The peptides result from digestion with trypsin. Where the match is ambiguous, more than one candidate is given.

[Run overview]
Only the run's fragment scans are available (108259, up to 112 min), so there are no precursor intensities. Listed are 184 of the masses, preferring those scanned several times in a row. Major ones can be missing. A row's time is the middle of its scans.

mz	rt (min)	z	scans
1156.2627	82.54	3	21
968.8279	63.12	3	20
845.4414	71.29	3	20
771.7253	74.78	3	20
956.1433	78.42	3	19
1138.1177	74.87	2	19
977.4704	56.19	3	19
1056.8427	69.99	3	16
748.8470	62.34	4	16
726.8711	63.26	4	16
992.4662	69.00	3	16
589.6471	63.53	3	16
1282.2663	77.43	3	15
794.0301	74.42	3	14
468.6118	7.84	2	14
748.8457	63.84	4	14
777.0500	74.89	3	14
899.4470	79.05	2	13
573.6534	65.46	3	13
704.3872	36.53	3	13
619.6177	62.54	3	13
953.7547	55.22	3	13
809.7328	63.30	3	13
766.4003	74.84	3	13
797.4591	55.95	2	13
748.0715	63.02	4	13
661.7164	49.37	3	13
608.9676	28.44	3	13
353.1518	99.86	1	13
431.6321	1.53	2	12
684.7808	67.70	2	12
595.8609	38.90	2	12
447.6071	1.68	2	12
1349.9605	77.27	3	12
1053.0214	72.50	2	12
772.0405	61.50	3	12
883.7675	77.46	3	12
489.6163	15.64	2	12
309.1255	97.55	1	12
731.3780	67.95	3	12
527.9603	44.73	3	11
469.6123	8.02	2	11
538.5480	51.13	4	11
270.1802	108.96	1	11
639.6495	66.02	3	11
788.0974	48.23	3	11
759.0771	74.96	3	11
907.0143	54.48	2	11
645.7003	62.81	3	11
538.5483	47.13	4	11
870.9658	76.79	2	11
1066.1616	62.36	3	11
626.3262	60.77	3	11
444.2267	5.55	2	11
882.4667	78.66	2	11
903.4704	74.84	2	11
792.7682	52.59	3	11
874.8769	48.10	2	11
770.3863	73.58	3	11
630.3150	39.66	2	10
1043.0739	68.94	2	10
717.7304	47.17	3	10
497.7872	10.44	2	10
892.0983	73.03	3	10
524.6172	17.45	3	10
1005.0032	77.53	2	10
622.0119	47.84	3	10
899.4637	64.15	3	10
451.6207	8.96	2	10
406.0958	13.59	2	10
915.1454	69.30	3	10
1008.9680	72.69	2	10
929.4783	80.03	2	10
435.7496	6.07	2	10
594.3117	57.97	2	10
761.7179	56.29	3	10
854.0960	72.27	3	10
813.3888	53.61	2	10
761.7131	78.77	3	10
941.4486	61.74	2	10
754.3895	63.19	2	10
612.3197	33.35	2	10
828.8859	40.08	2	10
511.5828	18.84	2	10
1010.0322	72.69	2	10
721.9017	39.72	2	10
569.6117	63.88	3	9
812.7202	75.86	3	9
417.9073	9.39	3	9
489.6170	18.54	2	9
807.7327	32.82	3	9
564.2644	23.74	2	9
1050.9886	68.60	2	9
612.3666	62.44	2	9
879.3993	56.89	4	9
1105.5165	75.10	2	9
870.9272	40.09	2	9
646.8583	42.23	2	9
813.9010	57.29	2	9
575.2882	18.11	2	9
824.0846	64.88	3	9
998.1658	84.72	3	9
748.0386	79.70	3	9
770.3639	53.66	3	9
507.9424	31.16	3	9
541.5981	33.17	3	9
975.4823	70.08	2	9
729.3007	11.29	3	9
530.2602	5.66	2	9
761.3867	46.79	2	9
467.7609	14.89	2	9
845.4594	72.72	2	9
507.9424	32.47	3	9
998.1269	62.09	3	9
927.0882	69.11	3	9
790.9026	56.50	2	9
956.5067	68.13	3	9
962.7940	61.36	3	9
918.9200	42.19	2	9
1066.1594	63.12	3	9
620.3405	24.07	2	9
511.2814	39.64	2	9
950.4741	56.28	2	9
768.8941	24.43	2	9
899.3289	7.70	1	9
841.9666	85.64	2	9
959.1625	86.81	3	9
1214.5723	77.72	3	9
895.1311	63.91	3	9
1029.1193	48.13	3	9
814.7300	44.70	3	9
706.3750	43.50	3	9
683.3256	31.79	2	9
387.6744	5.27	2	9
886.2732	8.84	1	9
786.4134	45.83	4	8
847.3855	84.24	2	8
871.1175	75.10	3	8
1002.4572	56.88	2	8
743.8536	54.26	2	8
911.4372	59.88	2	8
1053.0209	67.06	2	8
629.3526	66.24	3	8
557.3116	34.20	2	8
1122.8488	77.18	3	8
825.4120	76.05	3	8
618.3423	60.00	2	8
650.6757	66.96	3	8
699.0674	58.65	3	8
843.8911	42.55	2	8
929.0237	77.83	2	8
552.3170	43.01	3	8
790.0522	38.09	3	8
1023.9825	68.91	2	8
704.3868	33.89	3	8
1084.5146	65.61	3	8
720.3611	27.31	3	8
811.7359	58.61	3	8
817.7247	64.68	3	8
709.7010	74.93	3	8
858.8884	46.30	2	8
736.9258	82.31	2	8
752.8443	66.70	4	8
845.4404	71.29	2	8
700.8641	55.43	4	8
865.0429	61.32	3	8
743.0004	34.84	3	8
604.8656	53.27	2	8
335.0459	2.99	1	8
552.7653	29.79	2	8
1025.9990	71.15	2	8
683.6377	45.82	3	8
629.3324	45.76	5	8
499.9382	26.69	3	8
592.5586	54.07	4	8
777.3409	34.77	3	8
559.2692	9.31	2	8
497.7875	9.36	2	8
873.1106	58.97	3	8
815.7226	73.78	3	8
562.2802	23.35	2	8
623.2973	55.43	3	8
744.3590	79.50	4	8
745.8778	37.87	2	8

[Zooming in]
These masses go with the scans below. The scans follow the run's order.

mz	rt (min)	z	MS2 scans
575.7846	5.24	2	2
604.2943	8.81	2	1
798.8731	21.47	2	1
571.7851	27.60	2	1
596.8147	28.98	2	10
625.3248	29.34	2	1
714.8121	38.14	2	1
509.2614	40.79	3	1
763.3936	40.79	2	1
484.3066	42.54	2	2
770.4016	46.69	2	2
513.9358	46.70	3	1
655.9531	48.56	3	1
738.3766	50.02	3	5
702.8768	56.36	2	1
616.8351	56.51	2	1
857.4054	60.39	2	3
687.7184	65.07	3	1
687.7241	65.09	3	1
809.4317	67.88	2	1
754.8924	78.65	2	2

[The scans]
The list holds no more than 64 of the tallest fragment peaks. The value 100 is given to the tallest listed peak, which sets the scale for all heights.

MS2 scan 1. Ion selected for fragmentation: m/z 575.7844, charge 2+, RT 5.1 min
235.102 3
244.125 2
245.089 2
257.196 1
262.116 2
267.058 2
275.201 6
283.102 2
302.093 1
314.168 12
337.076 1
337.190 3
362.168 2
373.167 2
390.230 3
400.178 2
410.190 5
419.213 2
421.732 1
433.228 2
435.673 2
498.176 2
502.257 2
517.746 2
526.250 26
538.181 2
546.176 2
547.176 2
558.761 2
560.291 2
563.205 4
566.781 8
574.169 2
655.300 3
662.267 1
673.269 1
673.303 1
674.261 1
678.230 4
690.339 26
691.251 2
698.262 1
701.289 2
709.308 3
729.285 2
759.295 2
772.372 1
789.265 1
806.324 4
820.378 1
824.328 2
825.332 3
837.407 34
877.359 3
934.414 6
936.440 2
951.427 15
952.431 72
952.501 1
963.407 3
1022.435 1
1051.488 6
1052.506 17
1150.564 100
Call: VVDFNGEDKK
ID confidence: almost certain
Peak identities:
| m/z | ion |
|---|---|
| 257.20 | y2-H2O |
| 262.12 | int. FN |
| 275.20 | y2 |
| 314.17 | b3 |
| 362.17 | int. VDF |
| 373.17 | int. EDK |
| 390.23 | y3 |
| 419.21 | y7++ |
| 502.26 | y4-NH3 |
| 517.75 | y9-NH3++ |
| 526.25 | y9++ |
| 566.78 | precursor-H2O++ |
| 673.30 | y6-NH3 |
| 690.34 | y6 |
| 820.38 | y7-NH3 |
| 837.41 | y7 |
| 934.41 | y8-H2O |
| 952.43 | y8 |
| 1051.49 | y9 |
| 1150.56 | precursor |

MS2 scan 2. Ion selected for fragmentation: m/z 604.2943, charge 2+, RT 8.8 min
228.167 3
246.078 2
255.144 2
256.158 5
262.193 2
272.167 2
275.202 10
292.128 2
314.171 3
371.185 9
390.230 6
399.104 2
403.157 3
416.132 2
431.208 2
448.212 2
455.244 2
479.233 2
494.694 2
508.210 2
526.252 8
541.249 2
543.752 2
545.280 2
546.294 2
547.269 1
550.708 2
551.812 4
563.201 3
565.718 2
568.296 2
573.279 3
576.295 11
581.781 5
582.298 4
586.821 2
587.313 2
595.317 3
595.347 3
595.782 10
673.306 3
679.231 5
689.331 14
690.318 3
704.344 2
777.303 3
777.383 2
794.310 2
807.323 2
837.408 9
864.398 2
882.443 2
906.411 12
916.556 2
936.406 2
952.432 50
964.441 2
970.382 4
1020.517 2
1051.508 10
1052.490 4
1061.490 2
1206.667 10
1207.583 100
Relative to scan 1, this peptide measures about 57.02 Da heavier. Shared peaks include that scan's y3, y7, y8, y9 and y9++.
Call: (cam)-VVDFNGEDKK
ID confidence: highly likely
Peak identities:
| m/z | ion |
|---|---|
| 228.17 | a2 |
| 390.23 | y3 |
| 526.25 | y9++ |
| 576.30 | y5 |
| 595.78 | precursor-NH3++ |
| 673.31 | y6-NH3 |
| 689.33 | b6 |
| 837.41 | y7 |
| 952.43 | y8 |
| 1051.51 | y9 |
| 1061.49 | b9 |
| 1207.58 | precursor |

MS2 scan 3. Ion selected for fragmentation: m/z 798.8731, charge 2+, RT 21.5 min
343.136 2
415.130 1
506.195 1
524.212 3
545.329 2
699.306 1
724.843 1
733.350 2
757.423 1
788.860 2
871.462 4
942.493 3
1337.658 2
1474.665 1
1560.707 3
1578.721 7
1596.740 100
Call: MQTYMANPDKIER
ID confidence: highly likely
Peak identities:
| m/z | ion |
|---|---|
| 524.21 | b4 |
| 724.84 | y12-NH3++ |
| 733.35 | y12++ |
| 757.42 | y6 |
| 871.46 | y7 |
| 942.49 | y8 |
| 1337.66 | y11 |
| 1596.74 | precursor |

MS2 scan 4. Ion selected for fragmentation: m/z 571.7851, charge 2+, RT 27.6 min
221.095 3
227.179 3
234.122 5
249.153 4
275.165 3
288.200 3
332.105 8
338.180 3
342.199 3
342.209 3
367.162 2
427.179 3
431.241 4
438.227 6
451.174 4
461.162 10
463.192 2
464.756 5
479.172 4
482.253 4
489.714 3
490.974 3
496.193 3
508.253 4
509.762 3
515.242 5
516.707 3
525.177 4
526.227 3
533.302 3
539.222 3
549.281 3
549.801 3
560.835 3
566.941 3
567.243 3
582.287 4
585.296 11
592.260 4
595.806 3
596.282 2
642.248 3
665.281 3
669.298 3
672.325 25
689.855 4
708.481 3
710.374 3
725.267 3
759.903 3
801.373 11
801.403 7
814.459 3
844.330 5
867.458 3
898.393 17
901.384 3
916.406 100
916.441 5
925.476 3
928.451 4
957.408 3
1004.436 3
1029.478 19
Call: IIDESFYQK
ID confidence: almost certain
Peak identities:
| m/z | ion |
|---|---|
| 227.18 | b2 |
| 275.17 | y2 |
| 332.11 | int. DES |
| 342.20 | b3 |
| 438.23 | y3 |
| 479.17 | int. DESF |
| 515.24 | y8++ |
| 526.23 | int. SFYQ |
| 585.30 | y4 |
| 672.33 | y5 |
| 801.37 | y6 |
| 898.39 | y7-H2O |
| 916.41 | y7 |
| 1029.48 | y8 |

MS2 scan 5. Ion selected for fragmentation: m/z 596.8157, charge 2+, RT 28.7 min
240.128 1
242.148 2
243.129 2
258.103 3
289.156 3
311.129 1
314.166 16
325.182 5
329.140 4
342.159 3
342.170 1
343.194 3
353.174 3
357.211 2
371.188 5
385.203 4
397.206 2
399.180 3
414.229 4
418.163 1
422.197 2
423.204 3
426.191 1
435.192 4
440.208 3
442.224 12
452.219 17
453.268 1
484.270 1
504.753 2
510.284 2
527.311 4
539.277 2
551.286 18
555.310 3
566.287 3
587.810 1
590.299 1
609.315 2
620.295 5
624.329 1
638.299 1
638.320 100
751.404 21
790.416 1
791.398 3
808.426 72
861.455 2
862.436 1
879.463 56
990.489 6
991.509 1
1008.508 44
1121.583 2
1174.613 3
Call: AIEAGISVYNR
ID confidence: almost certain
Peak identities:
| m/z | ion |
|---|---|
| 242.15 | int. AGI |
| 243.13 | int. IE |
| 289.16 | y2 |
| 314.17 | b3 |
| 357.21 | a4 |
| 371.19 | int. IEAG |
| 385.20 | b4 |
| 414.23 | a5 |
| 435.19 | y3-NH3 |
| 442.22 | b5 |
| 452.22 | y3 |
| 504.75 | y9++ |
| 527.31 | a6 |
| 551.29 | y4 |
| 555.31 | b6 |
| 587.81 | precursor-H2O++ |
| 624.33 | b7-H2O |
| 638.32 | y5 |
| 751.40 | y6 |
| 790.42 | y7-H2O |
| 791.40 | y7-NH3 |
| 808.43 | y7 |
| 861.46 | y8-H2O |
| 862.44 | y8-NH3 |
| 879.46 | y8 |
| 990.49 | y9-H2O |
| 1008.51 | y9 |
| 1121.58 | y10 |

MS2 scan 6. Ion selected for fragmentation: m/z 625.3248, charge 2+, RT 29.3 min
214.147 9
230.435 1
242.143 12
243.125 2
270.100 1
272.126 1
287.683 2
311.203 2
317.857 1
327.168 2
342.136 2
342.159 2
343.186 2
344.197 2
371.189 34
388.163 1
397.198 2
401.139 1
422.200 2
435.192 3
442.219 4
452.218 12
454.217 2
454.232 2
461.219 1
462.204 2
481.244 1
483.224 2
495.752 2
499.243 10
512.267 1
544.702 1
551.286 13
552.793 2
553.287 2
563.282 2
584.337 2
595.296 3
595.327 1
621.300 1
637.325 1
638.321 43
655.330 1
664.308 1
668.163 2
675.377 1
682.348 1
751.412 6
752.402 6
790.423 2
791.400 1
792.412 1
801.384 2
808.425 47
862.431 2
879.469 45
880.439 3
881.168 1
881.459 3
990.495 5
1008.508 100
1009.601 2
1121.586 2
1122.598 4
Relative to scan 5, the neutral mass is about 57.02 Da heavier. The peaks in common include scan 5's y3, y4, y5, y6, y7, y8, y9 and y10. Shifted by that mass: scan 5's b3 to 371.19, b4 to 442.22, b5 to 499.24.
Call: (cam)-AIEAGISVYNR
ID confidence: highly likely
Peak identities:
| m/z | ion |
|---|---|
| 242.14 | b2 |
| 371.19 | b3 |
| 435.19 | y3-NH3 |
| 442.22 | b4 |
| 452.22 | y3 |
| 481.24 | b5-H2O |
| 495.75 | y9-H2O++ |
| 499.24 | b5 |
| 551.29 | y4 |
| 552.79 | y10-NH3++ |
| 621.30 | y5-NH3 |
| 638.32 | y5 |
| 751.41 | y6 |
| 790.42 | y7-H2O |
| 791.40 | y7-NH3 |
| 808.43 | y7 |
| 862.43 | y8-NH3 |
| 879.47 | y8 |
| 990.50 | y9-H2O |
| 1008.51 | y9 |
| 1121.59 | y10 |

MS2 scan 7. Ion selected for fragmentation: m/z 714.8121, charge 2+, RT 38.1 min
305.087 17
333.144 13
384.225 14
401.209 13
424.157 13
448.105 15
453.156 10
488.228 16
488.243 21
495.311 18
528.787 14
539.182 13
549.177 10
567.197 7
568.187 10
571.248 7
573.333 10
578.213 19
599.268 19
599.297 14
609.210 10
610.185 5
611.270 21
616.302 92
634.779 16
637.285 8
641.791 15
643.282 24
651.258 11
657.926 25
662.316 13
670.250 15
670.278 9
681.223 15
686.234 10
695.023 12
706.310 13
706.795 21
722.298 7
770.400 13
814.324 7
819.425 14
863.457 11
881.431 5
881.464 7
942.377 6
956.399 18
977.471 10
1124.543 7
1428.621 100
Call: SGC(cam)FDFVQSPER
ID confidence: almost certain
Peak identities:
| m/z | ion |
|---|---|
| 305.09 | b3 |
| 401.21 | y3 |
| 488.24 | y4 |
| 549.18 | b5-H2O |
| 567.20 | b5 |
| 599.27 | y5-NH3 |
| 616.30 | y5 |
| 706.31 | precursor-NH3++ |
| 977.47 | y8 |
| 1124.54 | y9 |
| 1428.62 | precursor |

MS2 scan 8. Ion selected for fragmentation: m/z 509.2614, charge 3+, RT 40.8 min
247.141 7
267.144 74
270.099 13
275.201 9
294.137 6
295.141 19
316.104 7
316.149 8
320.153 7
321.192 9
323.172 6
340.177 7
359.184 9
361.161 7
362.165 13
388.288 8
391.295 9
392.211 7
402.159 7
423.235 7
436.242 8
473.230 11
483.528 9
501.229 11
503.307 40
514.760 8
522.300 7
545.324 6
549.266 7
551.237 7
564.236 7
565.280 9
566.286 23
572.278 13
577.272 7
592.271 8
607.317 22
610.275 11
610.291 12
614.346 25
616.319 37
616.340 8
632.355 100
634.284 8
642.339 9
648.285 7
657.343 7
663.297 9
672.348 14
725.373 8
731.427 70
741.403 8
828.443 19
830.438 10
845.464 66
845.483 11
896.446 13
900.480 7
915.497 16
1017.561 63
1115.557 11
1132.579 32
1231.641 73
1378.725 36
Call: FFVDTANVEDIKK
ID confidence: almost certain
Peak identities:
| m/z | ion |
|---|---|
| 247.14 | int. FV |
| 267.14 | a2 |
| 275.20 | y2 |
| 295.14 | b2 |
| 316.15 | int. VDT |
| 388.29 | y3 |
| 402.16 | int. DTAN |
| 423.24 | y7++ |
| 503.31 | y4 |
| 592.27 | b5-H2O |
| 607.32 | y11-H2O++ |
| 610.29 | b5 |
| 614.35 | y5-H2O |
| 616.34 | y11++ |
| 632.36 | y5 |
| 663.30 | b6-H2O |
| 731.43 | y6 |
| 828.44 | y7-NH3 |
| 845.46 | y7 |
| 1017.56 | y9 |
| 1115.56 | y10-NH3 |
| 1132.58 | y10 |
| 1231.64 | y11 |
| 1378.73 | y12 |

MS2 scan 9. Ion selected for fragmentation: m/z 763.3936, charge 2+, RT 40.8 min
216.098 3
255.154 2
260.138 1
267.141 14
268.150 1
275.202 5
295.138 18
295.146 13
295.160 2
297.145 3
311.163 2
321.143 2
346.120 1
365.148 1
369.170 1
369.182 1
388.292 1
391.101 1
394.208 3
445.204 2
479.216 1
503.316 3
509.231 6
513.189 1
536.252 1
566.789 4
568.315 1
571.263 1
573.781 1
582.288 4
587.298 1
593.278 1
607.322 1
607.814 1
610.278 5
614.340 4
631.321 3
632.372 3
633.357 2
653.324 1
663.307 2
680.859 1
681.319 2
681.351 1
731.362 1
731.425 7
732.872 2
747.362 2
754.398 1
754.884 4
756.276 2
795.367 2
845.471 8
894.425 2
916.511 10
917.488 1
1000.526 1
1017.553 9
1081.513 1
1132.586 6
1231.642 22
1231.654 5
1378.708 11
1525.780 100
Same neutral mass as scan 8, at another charge and at about the same time. Recurring here: scan 8's y3, y4, y6, y7, y9, y10, y11 and y12.
Call: FFVDTANVEDIKK
ID confidence: almost certain
Peak identities:
| m/z | ion |
|---|---|
| 275.20 | y2 |
| 295.15 | b2 |
| 388.29 | y3 |
| 394.21 | b3 |
| 503.32 | y4 |
| 509.23 | b4 |
| 566.79 | y10++ |
| 582.29 | a5 |
| 607.32 | y11-H2O++ |
| 607.81 | y11-NH3++ |
| 610.28 | b5 |
| 614.34 | y5-H2O |
| 632.37 | y5 |
| 653.32 | a6 |
| 663.31 | b6-H2O |
| 680.86 | y12-H2O++ |
| 681.32 | b6 |
| 681.35 | b12-H2O++ |
| 731.43 | y6 |
| 754.40 | precursor-H2O++ |
| 754.88 | precursor-NH3++ |
| 795.37 | b7 |
| 845.47 | y7 |
| 894.43 | b8 |
| 916.51 | y8 |
| 1000.53 | y9-NH3 |
| 1017.55 | y9 |
| 1132.59 | y10 |
| 1231.65 | y11 |
| 1378.71 | y12 |
| 1525.78 | precursor |

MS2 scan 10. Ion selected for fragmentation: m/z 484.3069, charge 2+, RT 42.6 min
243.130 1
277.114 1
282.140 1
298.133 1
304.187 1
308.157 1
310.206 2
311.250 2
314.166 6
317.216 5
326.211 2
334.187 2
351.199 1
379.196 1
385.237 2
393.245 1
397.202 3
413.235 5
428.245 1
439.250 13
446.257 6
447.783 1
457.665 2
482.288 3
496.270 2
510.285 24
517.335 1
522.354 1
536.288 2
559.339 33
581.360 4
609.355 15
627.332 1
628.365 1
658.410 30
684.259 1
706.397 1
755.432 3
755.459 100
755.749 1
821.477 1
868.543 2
Call: VLPVIEAVK
ID confidence: almost certain
Peak identities:
| m/z | ion |
|---|---|
| 243.13 | int. IE |
| 314.17 | int. IEA |
| 317.22 | y3 |
| 413.24 | int. VIEA |
| 428.25 | y4-H2O |
| 439.25 | int. PVIE |
| 446.26 | y4 |
| 510.29 | int. PVIEA |
| 559.34 | y5 |
| 609.36 | int. PVIEAV |
| 658.41 | y6 |
| 755.46 | y7 |
| 868.54 | y8 |

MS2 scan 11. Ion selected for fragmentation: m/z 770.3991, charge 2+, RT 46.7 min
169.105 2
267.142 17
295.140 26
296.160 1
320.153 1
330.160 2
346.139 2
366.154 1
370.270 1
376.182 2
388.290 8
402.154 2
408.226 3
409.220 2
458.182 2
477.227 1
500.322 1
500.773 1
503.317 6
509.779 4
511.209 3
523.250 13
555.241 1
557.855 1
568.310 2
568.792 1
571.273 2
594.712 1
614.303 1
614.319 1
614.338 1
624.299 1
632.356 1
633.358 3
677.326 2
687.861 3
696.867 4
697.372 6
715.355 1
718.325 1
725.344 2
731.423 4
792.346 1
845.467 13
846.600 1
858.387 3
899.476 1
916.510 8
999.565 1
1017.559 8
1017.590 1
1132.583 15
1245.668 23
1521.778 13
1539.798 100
Call: unknown

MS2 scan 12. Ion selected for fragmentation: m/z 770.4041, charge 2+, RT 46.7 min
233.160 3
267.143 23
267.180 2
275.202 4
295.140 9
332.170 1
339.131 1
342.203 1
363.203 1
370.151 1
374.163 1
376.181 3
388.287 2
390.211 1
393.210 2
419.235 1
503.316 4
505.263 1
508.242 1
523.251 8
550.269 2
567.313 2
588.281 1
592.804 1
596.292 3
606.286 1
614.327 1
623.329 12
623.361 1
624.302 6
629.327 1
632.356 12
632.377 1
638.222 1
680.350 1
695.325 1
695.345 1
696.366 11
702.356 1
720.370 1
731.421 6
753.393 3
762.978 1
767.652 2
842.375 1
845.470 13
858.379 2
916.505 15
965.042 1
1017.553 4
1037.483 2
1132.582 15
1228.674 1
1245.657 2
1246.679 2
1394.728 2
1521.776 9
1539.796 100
Call: unassigned

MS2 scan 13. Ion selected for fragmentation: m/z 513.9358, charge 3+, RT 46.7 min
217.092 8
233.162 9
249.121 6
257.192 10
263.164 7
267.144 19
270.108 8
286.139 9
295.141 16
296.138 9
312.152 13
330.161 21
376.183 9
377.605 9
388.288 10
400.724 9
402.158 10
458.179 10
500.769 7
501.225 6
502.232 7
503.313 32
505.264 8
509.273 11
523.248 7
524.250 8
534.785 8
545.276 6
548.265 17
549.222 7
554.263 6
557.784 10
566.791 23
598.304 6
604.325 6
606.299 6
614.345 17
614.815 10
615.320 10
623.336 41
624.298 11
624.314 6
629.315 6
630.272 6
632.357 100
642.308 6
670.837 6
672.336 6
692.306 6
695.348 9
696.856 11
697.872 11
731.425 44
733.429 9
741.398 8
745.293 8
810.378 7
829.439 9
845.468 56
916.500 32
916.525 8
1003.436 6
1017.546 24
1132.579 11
Call: none found

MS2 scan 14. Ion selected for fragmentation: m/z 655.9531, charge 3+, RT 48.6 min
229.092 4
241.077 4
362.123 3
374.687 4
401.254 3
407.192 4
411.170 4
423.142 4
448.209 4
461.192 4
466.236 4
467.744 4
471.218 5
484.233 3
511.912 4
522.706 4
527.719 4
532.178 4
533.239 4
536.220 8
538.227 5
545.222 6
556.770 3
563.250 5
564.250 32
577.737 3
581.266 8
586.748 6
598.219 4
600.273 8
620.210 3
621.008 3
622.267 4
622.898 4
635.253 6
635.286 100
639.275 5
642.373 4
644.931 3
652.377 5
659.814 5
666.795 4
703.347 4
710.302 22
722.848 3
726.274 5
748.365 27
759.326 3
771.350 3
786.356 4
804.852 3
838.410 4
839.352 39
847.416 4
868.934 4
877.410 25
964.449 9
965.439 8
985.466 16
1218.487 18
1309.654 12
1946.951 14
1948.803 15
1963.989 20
Call: GHADLSEEYSEIPMEMK
ID confidence: almost certain
Peak identities:
| m/z | ion |
|---|---|
| 374.69 | y6++ |
| 407.19 | y3 |
| 411.17 | b8-H2O++ |
| 536.22 | b10-H2O++ |
| 538.23 | y4 |
| 545.22 | b10++ |
| 563.25 | b6-H2O |
| 564.25 | y9++ |
| 581.27 | b6 |
| 635.29 | y5 |
| 710.30 | b7 |
| 748.37 | y6 |
| 839.35 | b8 |
| 877.41 | y7 |
| 964.45 | y8 |
| 1218.49 | b11 |

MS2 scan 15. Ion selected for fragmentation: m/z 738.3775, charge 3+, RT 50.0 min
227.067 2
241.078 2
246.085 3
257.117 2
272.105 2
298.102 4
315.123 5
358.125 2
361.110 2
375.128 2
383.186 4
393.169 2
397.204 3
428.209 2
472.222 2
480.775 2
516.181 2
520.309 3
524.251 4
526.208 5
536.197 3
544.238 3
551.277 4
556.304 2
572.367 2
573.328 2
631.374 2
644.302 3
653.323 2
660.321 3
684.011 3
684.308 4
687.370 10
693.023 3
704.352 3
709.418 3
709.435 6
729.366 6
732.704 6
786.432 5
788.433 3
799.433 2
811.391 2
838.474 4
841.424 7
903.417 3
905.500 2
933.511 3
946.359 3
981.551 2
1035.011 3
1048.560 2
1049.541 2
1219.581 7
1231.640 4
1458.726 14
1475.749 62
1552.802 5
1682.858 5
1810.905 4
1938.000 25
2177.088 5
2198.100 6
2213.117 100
Call: FQKQEGELSWAAEHVVGVAK
ID confidence: highly likely
Peak identities:
| m/z | ion |
|---|---|
| 472.22 | b8-NH3++ |
| 524.25 | b9++ |
| 572.37 | y6 |
| 644.30 | b5-NH3 |
| 709.44 | y7 |
| 732.70 | precursor-NH3+++ |
| 838.47 | y8 |
| 841.42 | y16++ |
| 1552.80 | y15 |
| 1938.00 | y18 |
| 2213.12 | precursor |

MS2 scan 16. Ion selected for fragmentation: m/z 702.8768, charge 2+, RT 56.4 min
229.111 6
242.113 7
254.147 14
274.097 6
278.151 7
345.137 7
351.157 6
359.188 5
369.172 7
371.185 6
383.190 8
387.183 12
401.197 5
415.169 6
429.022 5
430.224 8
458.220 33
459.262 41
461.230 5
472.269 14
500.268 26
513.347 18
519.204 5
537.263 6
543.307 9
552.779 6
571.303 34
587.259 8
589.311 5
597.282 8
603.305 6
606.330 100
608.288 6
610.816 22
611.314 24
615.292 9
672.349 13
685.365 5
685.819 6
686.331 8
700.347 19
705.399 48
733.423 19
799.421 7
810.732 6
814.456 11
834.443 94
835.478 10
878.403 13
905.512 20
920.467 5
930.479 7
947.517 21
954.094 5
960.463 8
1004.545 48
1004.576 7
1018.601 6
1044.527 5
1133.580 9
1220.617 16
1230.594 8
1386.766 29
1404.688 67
Call: AISEGIEVFGINR
ID confidence: almost certain
Peak identities:
| m/z | ion |
|---|---|
| 254.15 | b3-H2O |
| 383.19 | b4-H2O |
| 387.18 | int. ISEG |
| 401.20 | b4 |
| 430.22 | a5 |
| 458.22 | b5 |
| 459.26 | y4 |
| 543.31 | a6 |
| 571.30 | b6 |
| 589.31 | y5-NH3 |
| 606.33 | y5 |
| 610.82 | y11++ |
| 611.31 | y11++ M+1 |
| 672.35 | a7 |
| 700.35 | b7 |
| 705.40 | y6 |
| 799.42 | b8 |
| 834.44 | y7 |
| 947.52 | y8 |
| 1004.55 | y9 |
| 1133.58 | y10 |
| 1220.62 | y11 |

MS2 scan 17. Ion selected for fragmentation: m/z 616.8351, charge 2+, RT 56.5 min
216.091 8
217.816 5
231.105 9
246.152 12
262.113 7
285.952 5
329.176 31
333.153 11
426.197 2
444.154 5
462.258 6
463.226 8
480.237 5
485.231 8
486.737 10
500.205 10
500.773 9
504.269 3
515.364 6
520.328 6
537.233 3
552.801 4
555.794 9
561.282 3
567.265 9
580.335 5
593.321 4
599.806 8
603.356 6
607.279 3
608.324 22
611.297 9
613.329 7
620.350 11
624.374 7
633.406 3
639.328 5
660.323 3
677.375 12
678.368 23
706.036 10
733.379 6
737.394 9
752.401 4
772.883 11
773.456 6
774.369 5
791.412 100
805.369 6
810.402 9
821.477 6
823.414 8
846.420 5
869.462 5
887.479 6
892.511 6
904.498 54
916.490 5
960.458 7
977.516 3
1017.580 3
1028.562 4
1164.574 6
Call: TNILNGLNFAR
ID confidence: almost certain
Peak identities:
| m/z | ion |
|---|---|
| 246.15 | y2 |
| 329.18 | b3 |
| 333.15 | int. NFA |
| 608.32 | precursor-NH3++ |
| 613.33 | b6 |
| 620.35 | y5 |
| 677.38 | y6 |
| 791.41 | y7 |
| 887.48 | y8-NH3 |
| 904.50 | y8 |
| 1017.58 | y9 |

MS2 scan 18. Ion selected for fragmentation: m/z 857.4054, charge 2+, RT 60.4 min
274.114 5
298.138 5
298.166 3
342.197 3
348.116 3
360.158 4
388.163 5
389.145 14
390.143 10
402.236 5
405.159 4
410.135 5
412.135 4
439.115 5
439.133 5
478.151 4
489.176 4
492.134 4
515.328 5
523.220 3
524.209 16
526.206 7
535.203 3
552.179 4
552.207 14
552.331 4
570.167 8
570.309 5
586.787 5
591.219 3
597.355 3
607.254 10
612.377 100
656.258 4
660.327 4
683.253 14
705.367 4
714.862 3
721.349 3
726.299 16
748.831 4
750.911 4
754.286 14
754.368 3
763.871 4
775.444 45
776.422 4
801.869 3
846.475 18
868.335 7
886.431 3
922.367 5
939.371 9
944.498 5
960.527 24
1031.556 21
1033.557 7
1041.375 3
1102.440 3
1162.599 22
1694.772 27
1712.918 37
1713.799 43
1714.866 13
Call: LC(cam)DYMANAYPLLNR
ID confidence: almost certain
Peak identities:
| m/z | ion |
|---|---|
| 388.16 | int. MANA |
| 389.15 | b3 |
| 410.14 | int. DYM |
| 515.33 | y4 |
| 552.21 | b4 |
| 570.17 | int. C(cam)DYM |
| 612.38 | y5 |
| 683.25 | b5 |
| 754.29 | b6 |
| 775.44 | y6 |
| 846.48 | y7 |
| 868.34 | b7 |
| 939.37 | b8 |
| 960.53 | y8 |
| 1031.56 | y9 |
| 1102.44 | b9 |
| 1162.60 | y10 |
| 1713.80 | precursor |

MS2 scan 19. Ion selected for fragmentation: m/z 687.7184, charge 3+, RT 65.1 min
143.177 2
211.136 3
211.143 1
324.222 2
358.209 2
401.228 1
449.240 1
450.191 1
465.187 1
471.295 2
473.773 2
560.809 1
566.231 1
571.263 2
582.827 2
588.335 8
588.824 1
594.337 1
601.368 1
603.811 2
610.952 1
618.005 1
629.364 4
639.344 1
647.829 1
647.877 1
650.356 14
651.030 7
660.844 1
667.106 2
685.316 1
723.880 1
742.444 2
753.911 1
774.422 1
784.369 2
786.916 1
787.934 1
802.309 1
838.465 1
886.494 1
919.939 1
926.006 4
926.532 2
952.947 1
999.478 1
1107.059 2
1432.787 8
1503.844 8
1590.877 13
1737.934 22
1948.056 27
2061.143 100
Call: LPIFSASGLPHAQLAAQIAR
ID confidence: almost certain
Peak identities:
| m/z | ion |
|---|---|
| 211.14 | b2 |
| 324.22 | b3 |
| 358.21 | int. PIF |
| 471.30 | b4 |
| 560.81 | b11++ |
| 588.34 | y11++ |
| 601.37 | a6 |
| 629.36 | b6 |
| 742.44 | y7 |
| 787.93 | b16++ |
| 886.49 | b9 |
| 926.01 | y18++ |
| 1432.79 | b14 |
| 1503.84 | b15 |
| 1590.88 | y16 |
| 1737.93 | y17 |
| 1948.06 | y19 |
| 2061.14 | precursor |

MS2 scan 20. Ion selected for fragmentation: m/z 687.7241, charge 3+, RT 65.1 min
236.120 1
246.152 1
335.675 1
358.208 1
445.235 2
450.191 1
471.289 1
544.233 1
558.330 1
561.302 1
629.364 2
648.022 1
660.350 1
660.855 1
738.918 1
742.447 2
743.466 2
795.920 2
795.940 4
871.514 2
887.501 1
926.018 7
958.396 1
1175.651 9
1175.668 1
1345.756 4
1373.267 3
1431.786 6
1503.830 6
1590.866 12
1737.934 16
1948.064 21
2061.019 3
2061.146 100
The same precursor as scan 19 and at about the same time. The peaks in common include scan 19's b4, b6, b15, y7, y16, y17, y18++ and y19.
Call: LPIFSASGLPHAQLAAQIAR
ID confidence: almost certain
Peak identities:
| m/z | ion |
|---|---|
| 246.15 | y2 |
| 471.29 | b4 |
| 558.33 | b5 |
| 629.36 | b6 |
| 660.35 | b13++ |
| 660.86 | b13++ M+1 |
| 742.45 | y7 |
| 795.94 | y16++ |
| 926.02 | y18++ |
| 1175.67 | y11 |
| 1345.76 | y13 |
| 1503.83 | b15 |
| 1590.87 | y16 |
| 1737.93 | y17 |
| 1948.06 | y19 |
| 2061.15 | precursor |

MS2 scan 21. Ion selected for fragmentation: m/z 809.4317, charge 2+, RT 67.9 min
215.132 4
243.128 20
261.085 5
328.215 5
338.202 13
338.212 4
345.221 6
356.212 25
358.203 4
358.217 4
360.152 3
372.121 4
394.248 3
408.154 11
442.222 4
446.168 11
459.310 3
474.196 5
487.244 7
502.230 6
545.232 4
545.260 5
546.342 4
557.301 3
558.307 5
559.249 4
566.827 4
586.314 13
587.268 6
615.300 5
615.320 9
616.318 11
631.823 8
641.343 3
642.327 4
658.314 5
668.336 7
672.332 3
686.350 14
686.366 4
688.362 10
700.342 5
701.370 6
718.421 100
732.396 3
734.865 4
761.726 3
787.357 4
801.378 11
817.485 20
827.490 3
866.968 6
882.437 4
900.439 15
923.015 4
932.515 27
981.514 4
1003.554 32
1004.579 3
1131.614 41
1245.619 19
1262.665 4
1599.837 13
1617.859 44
Call: ELIMQADVPYIVAR
ID confidence: almost certain
Peak identities:
| m/z | ion |
|---|---|
| 243.13 | b2 |
| 328.22 | a3 |
| 338.21 | b3-H2O |
| 345.22 | y3 |
| 356.21 | b3 |
| 446.17 | int. MQAD |
| 557.30 | y10-H2O++ |
| 615.32 | b5 |
| 631.82 | y11++ |
| 668.34 | b6-H2O |
| 686.35 | b6 |
| 688.36 | y12++ |
| 718.42 | y6 |
| 801.38 | b7 |
| 817.49 | y7 |
| 882.44 | b8-H2O |
| 900.44 | b8 |
| 932.52 | y8 |
| 1003.55 | y9 |
| 1131.61 | y10 |
| 1245.62 | y11-NH3 |
| 1262.67 | y11 |
| 1617.86 | precursor |

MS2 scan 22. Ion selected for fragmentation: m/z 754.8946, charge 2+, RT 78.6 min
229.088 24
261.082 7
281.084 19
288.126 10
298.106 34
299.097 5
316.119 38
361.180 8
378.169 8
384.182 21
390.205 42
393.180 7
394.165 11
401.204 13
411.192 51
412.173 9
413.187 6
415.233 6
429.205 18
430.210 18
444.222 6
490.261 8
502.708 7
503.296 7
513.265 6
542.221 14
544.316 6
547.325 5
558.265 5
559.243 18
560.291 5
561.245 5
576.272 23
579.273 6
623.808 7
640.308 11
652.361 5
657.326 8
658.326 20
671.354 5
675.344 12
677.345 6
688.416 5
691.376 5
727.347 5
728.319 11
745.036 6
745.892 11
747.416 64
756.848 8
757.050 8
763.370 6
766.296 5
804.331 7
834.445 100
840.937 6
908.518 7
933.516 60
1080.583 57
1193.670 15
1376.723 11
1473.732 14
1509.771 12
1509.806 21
Call: NNSLFVSPFIGWK
ID confidence: almost certain
Peak identities:
| m/z | ion |
|---|---|
| 288.13 | a3 |
| 299.10 | b3-NH3 |
| 415.23 | int. PFIG |
| 429.21 | b4 |
| 503.30 | y4 |
| 558.27 | b5-H2O |
| 559.24 | b5-NH3 |
| 576.27 | b5 |
| 675.34 | b6 |
| 745.89 | precursor-H2O++ |
| 747.42 | y6 |
| 834.45 | y7 |
| 933.52 | y8 |
| 1080.58 | y9 |
| 1193.67 | y10 |
| 1376.72 | y12-H2O |

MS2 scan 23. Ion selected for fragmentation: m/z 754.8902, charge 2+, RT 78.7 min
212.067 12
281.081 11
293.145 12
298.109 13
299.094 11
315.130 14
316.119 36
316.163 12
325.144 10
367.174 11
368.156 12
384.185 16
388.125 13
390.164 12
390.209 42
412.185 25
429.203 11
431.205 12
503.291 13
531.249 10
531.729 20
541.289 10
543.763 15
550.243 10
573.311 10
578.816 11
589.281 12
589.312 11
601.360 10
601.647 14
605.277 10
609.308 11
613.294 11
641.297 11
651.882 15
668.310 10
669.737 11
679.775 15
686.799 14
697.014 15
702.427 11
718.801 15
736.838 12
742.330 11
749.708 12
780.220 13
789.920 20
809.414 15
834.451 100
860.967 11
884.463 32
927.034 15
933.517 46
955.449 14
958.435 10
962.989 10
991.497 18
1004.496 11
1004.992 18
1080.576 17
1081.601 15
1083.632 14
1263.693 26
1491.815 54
The same precursor as scan 22 and at about the same time. Recurring here: scan 22's b4, y4, y7, y8 and y9.
Call: NNSLFVSPFIGWK
ID confidence: almost certain
Peak identities:
| m/z | ion |
|---|---|
| 212.07 | b2-NH3 |
| 298.11 | b3-H2O |
| 299.09 | b3-NH3 |
| 316.12 | b3 |
| 316.16 | y2-NH3 |
| 390.21 | y3 |
| 412.19 | b4-NH3 |
| 429.20 | b4 |
| 503.29 | y4 |
| 834.45 | y7 |
| 933.52 | y8 |
| 1080.58 | y9 |

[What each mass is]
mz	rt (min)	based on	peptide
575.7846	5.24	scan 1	VVDFNGEDKK
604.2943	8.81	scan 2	(cam)-VVDFNGEDKK
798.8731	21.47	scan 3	MQTYMANPDKIER
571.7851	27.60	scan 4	IIDESFYQK
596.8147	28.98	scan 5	AIEAGISVYNR
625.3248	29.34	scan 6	(cam)-AIEAGISVYNR
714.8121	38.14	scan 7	SGC(cam)FDFVQSPER
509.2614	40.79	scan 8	FFVDTANVEDIKK
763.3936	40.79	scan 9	FFVDTANVEDIKK
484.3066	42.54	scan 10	VLPVIEAVK
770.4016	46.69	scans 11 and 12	not assigned
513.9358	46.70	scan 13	not assigned
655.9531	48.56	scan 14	GHADLSEEYSEIPMEMK
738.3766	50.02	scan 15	FQKQEGELSWAAEHVVGVAK
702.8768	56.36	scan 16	AISEGIEVFGINR
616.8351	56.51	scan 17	TNILNGLNFAR
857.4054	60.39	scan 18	LC(cam)DYMANAYPLLNR
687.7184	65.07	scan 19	LPIFSASGLPHAQLAAQIAR
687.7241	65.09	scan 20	LPIFSASGLPHAQLAAQIAR
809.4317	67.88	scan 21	ELIMQADVPYIVAR
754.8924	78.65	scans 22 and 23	NNSLFVSPFIGWK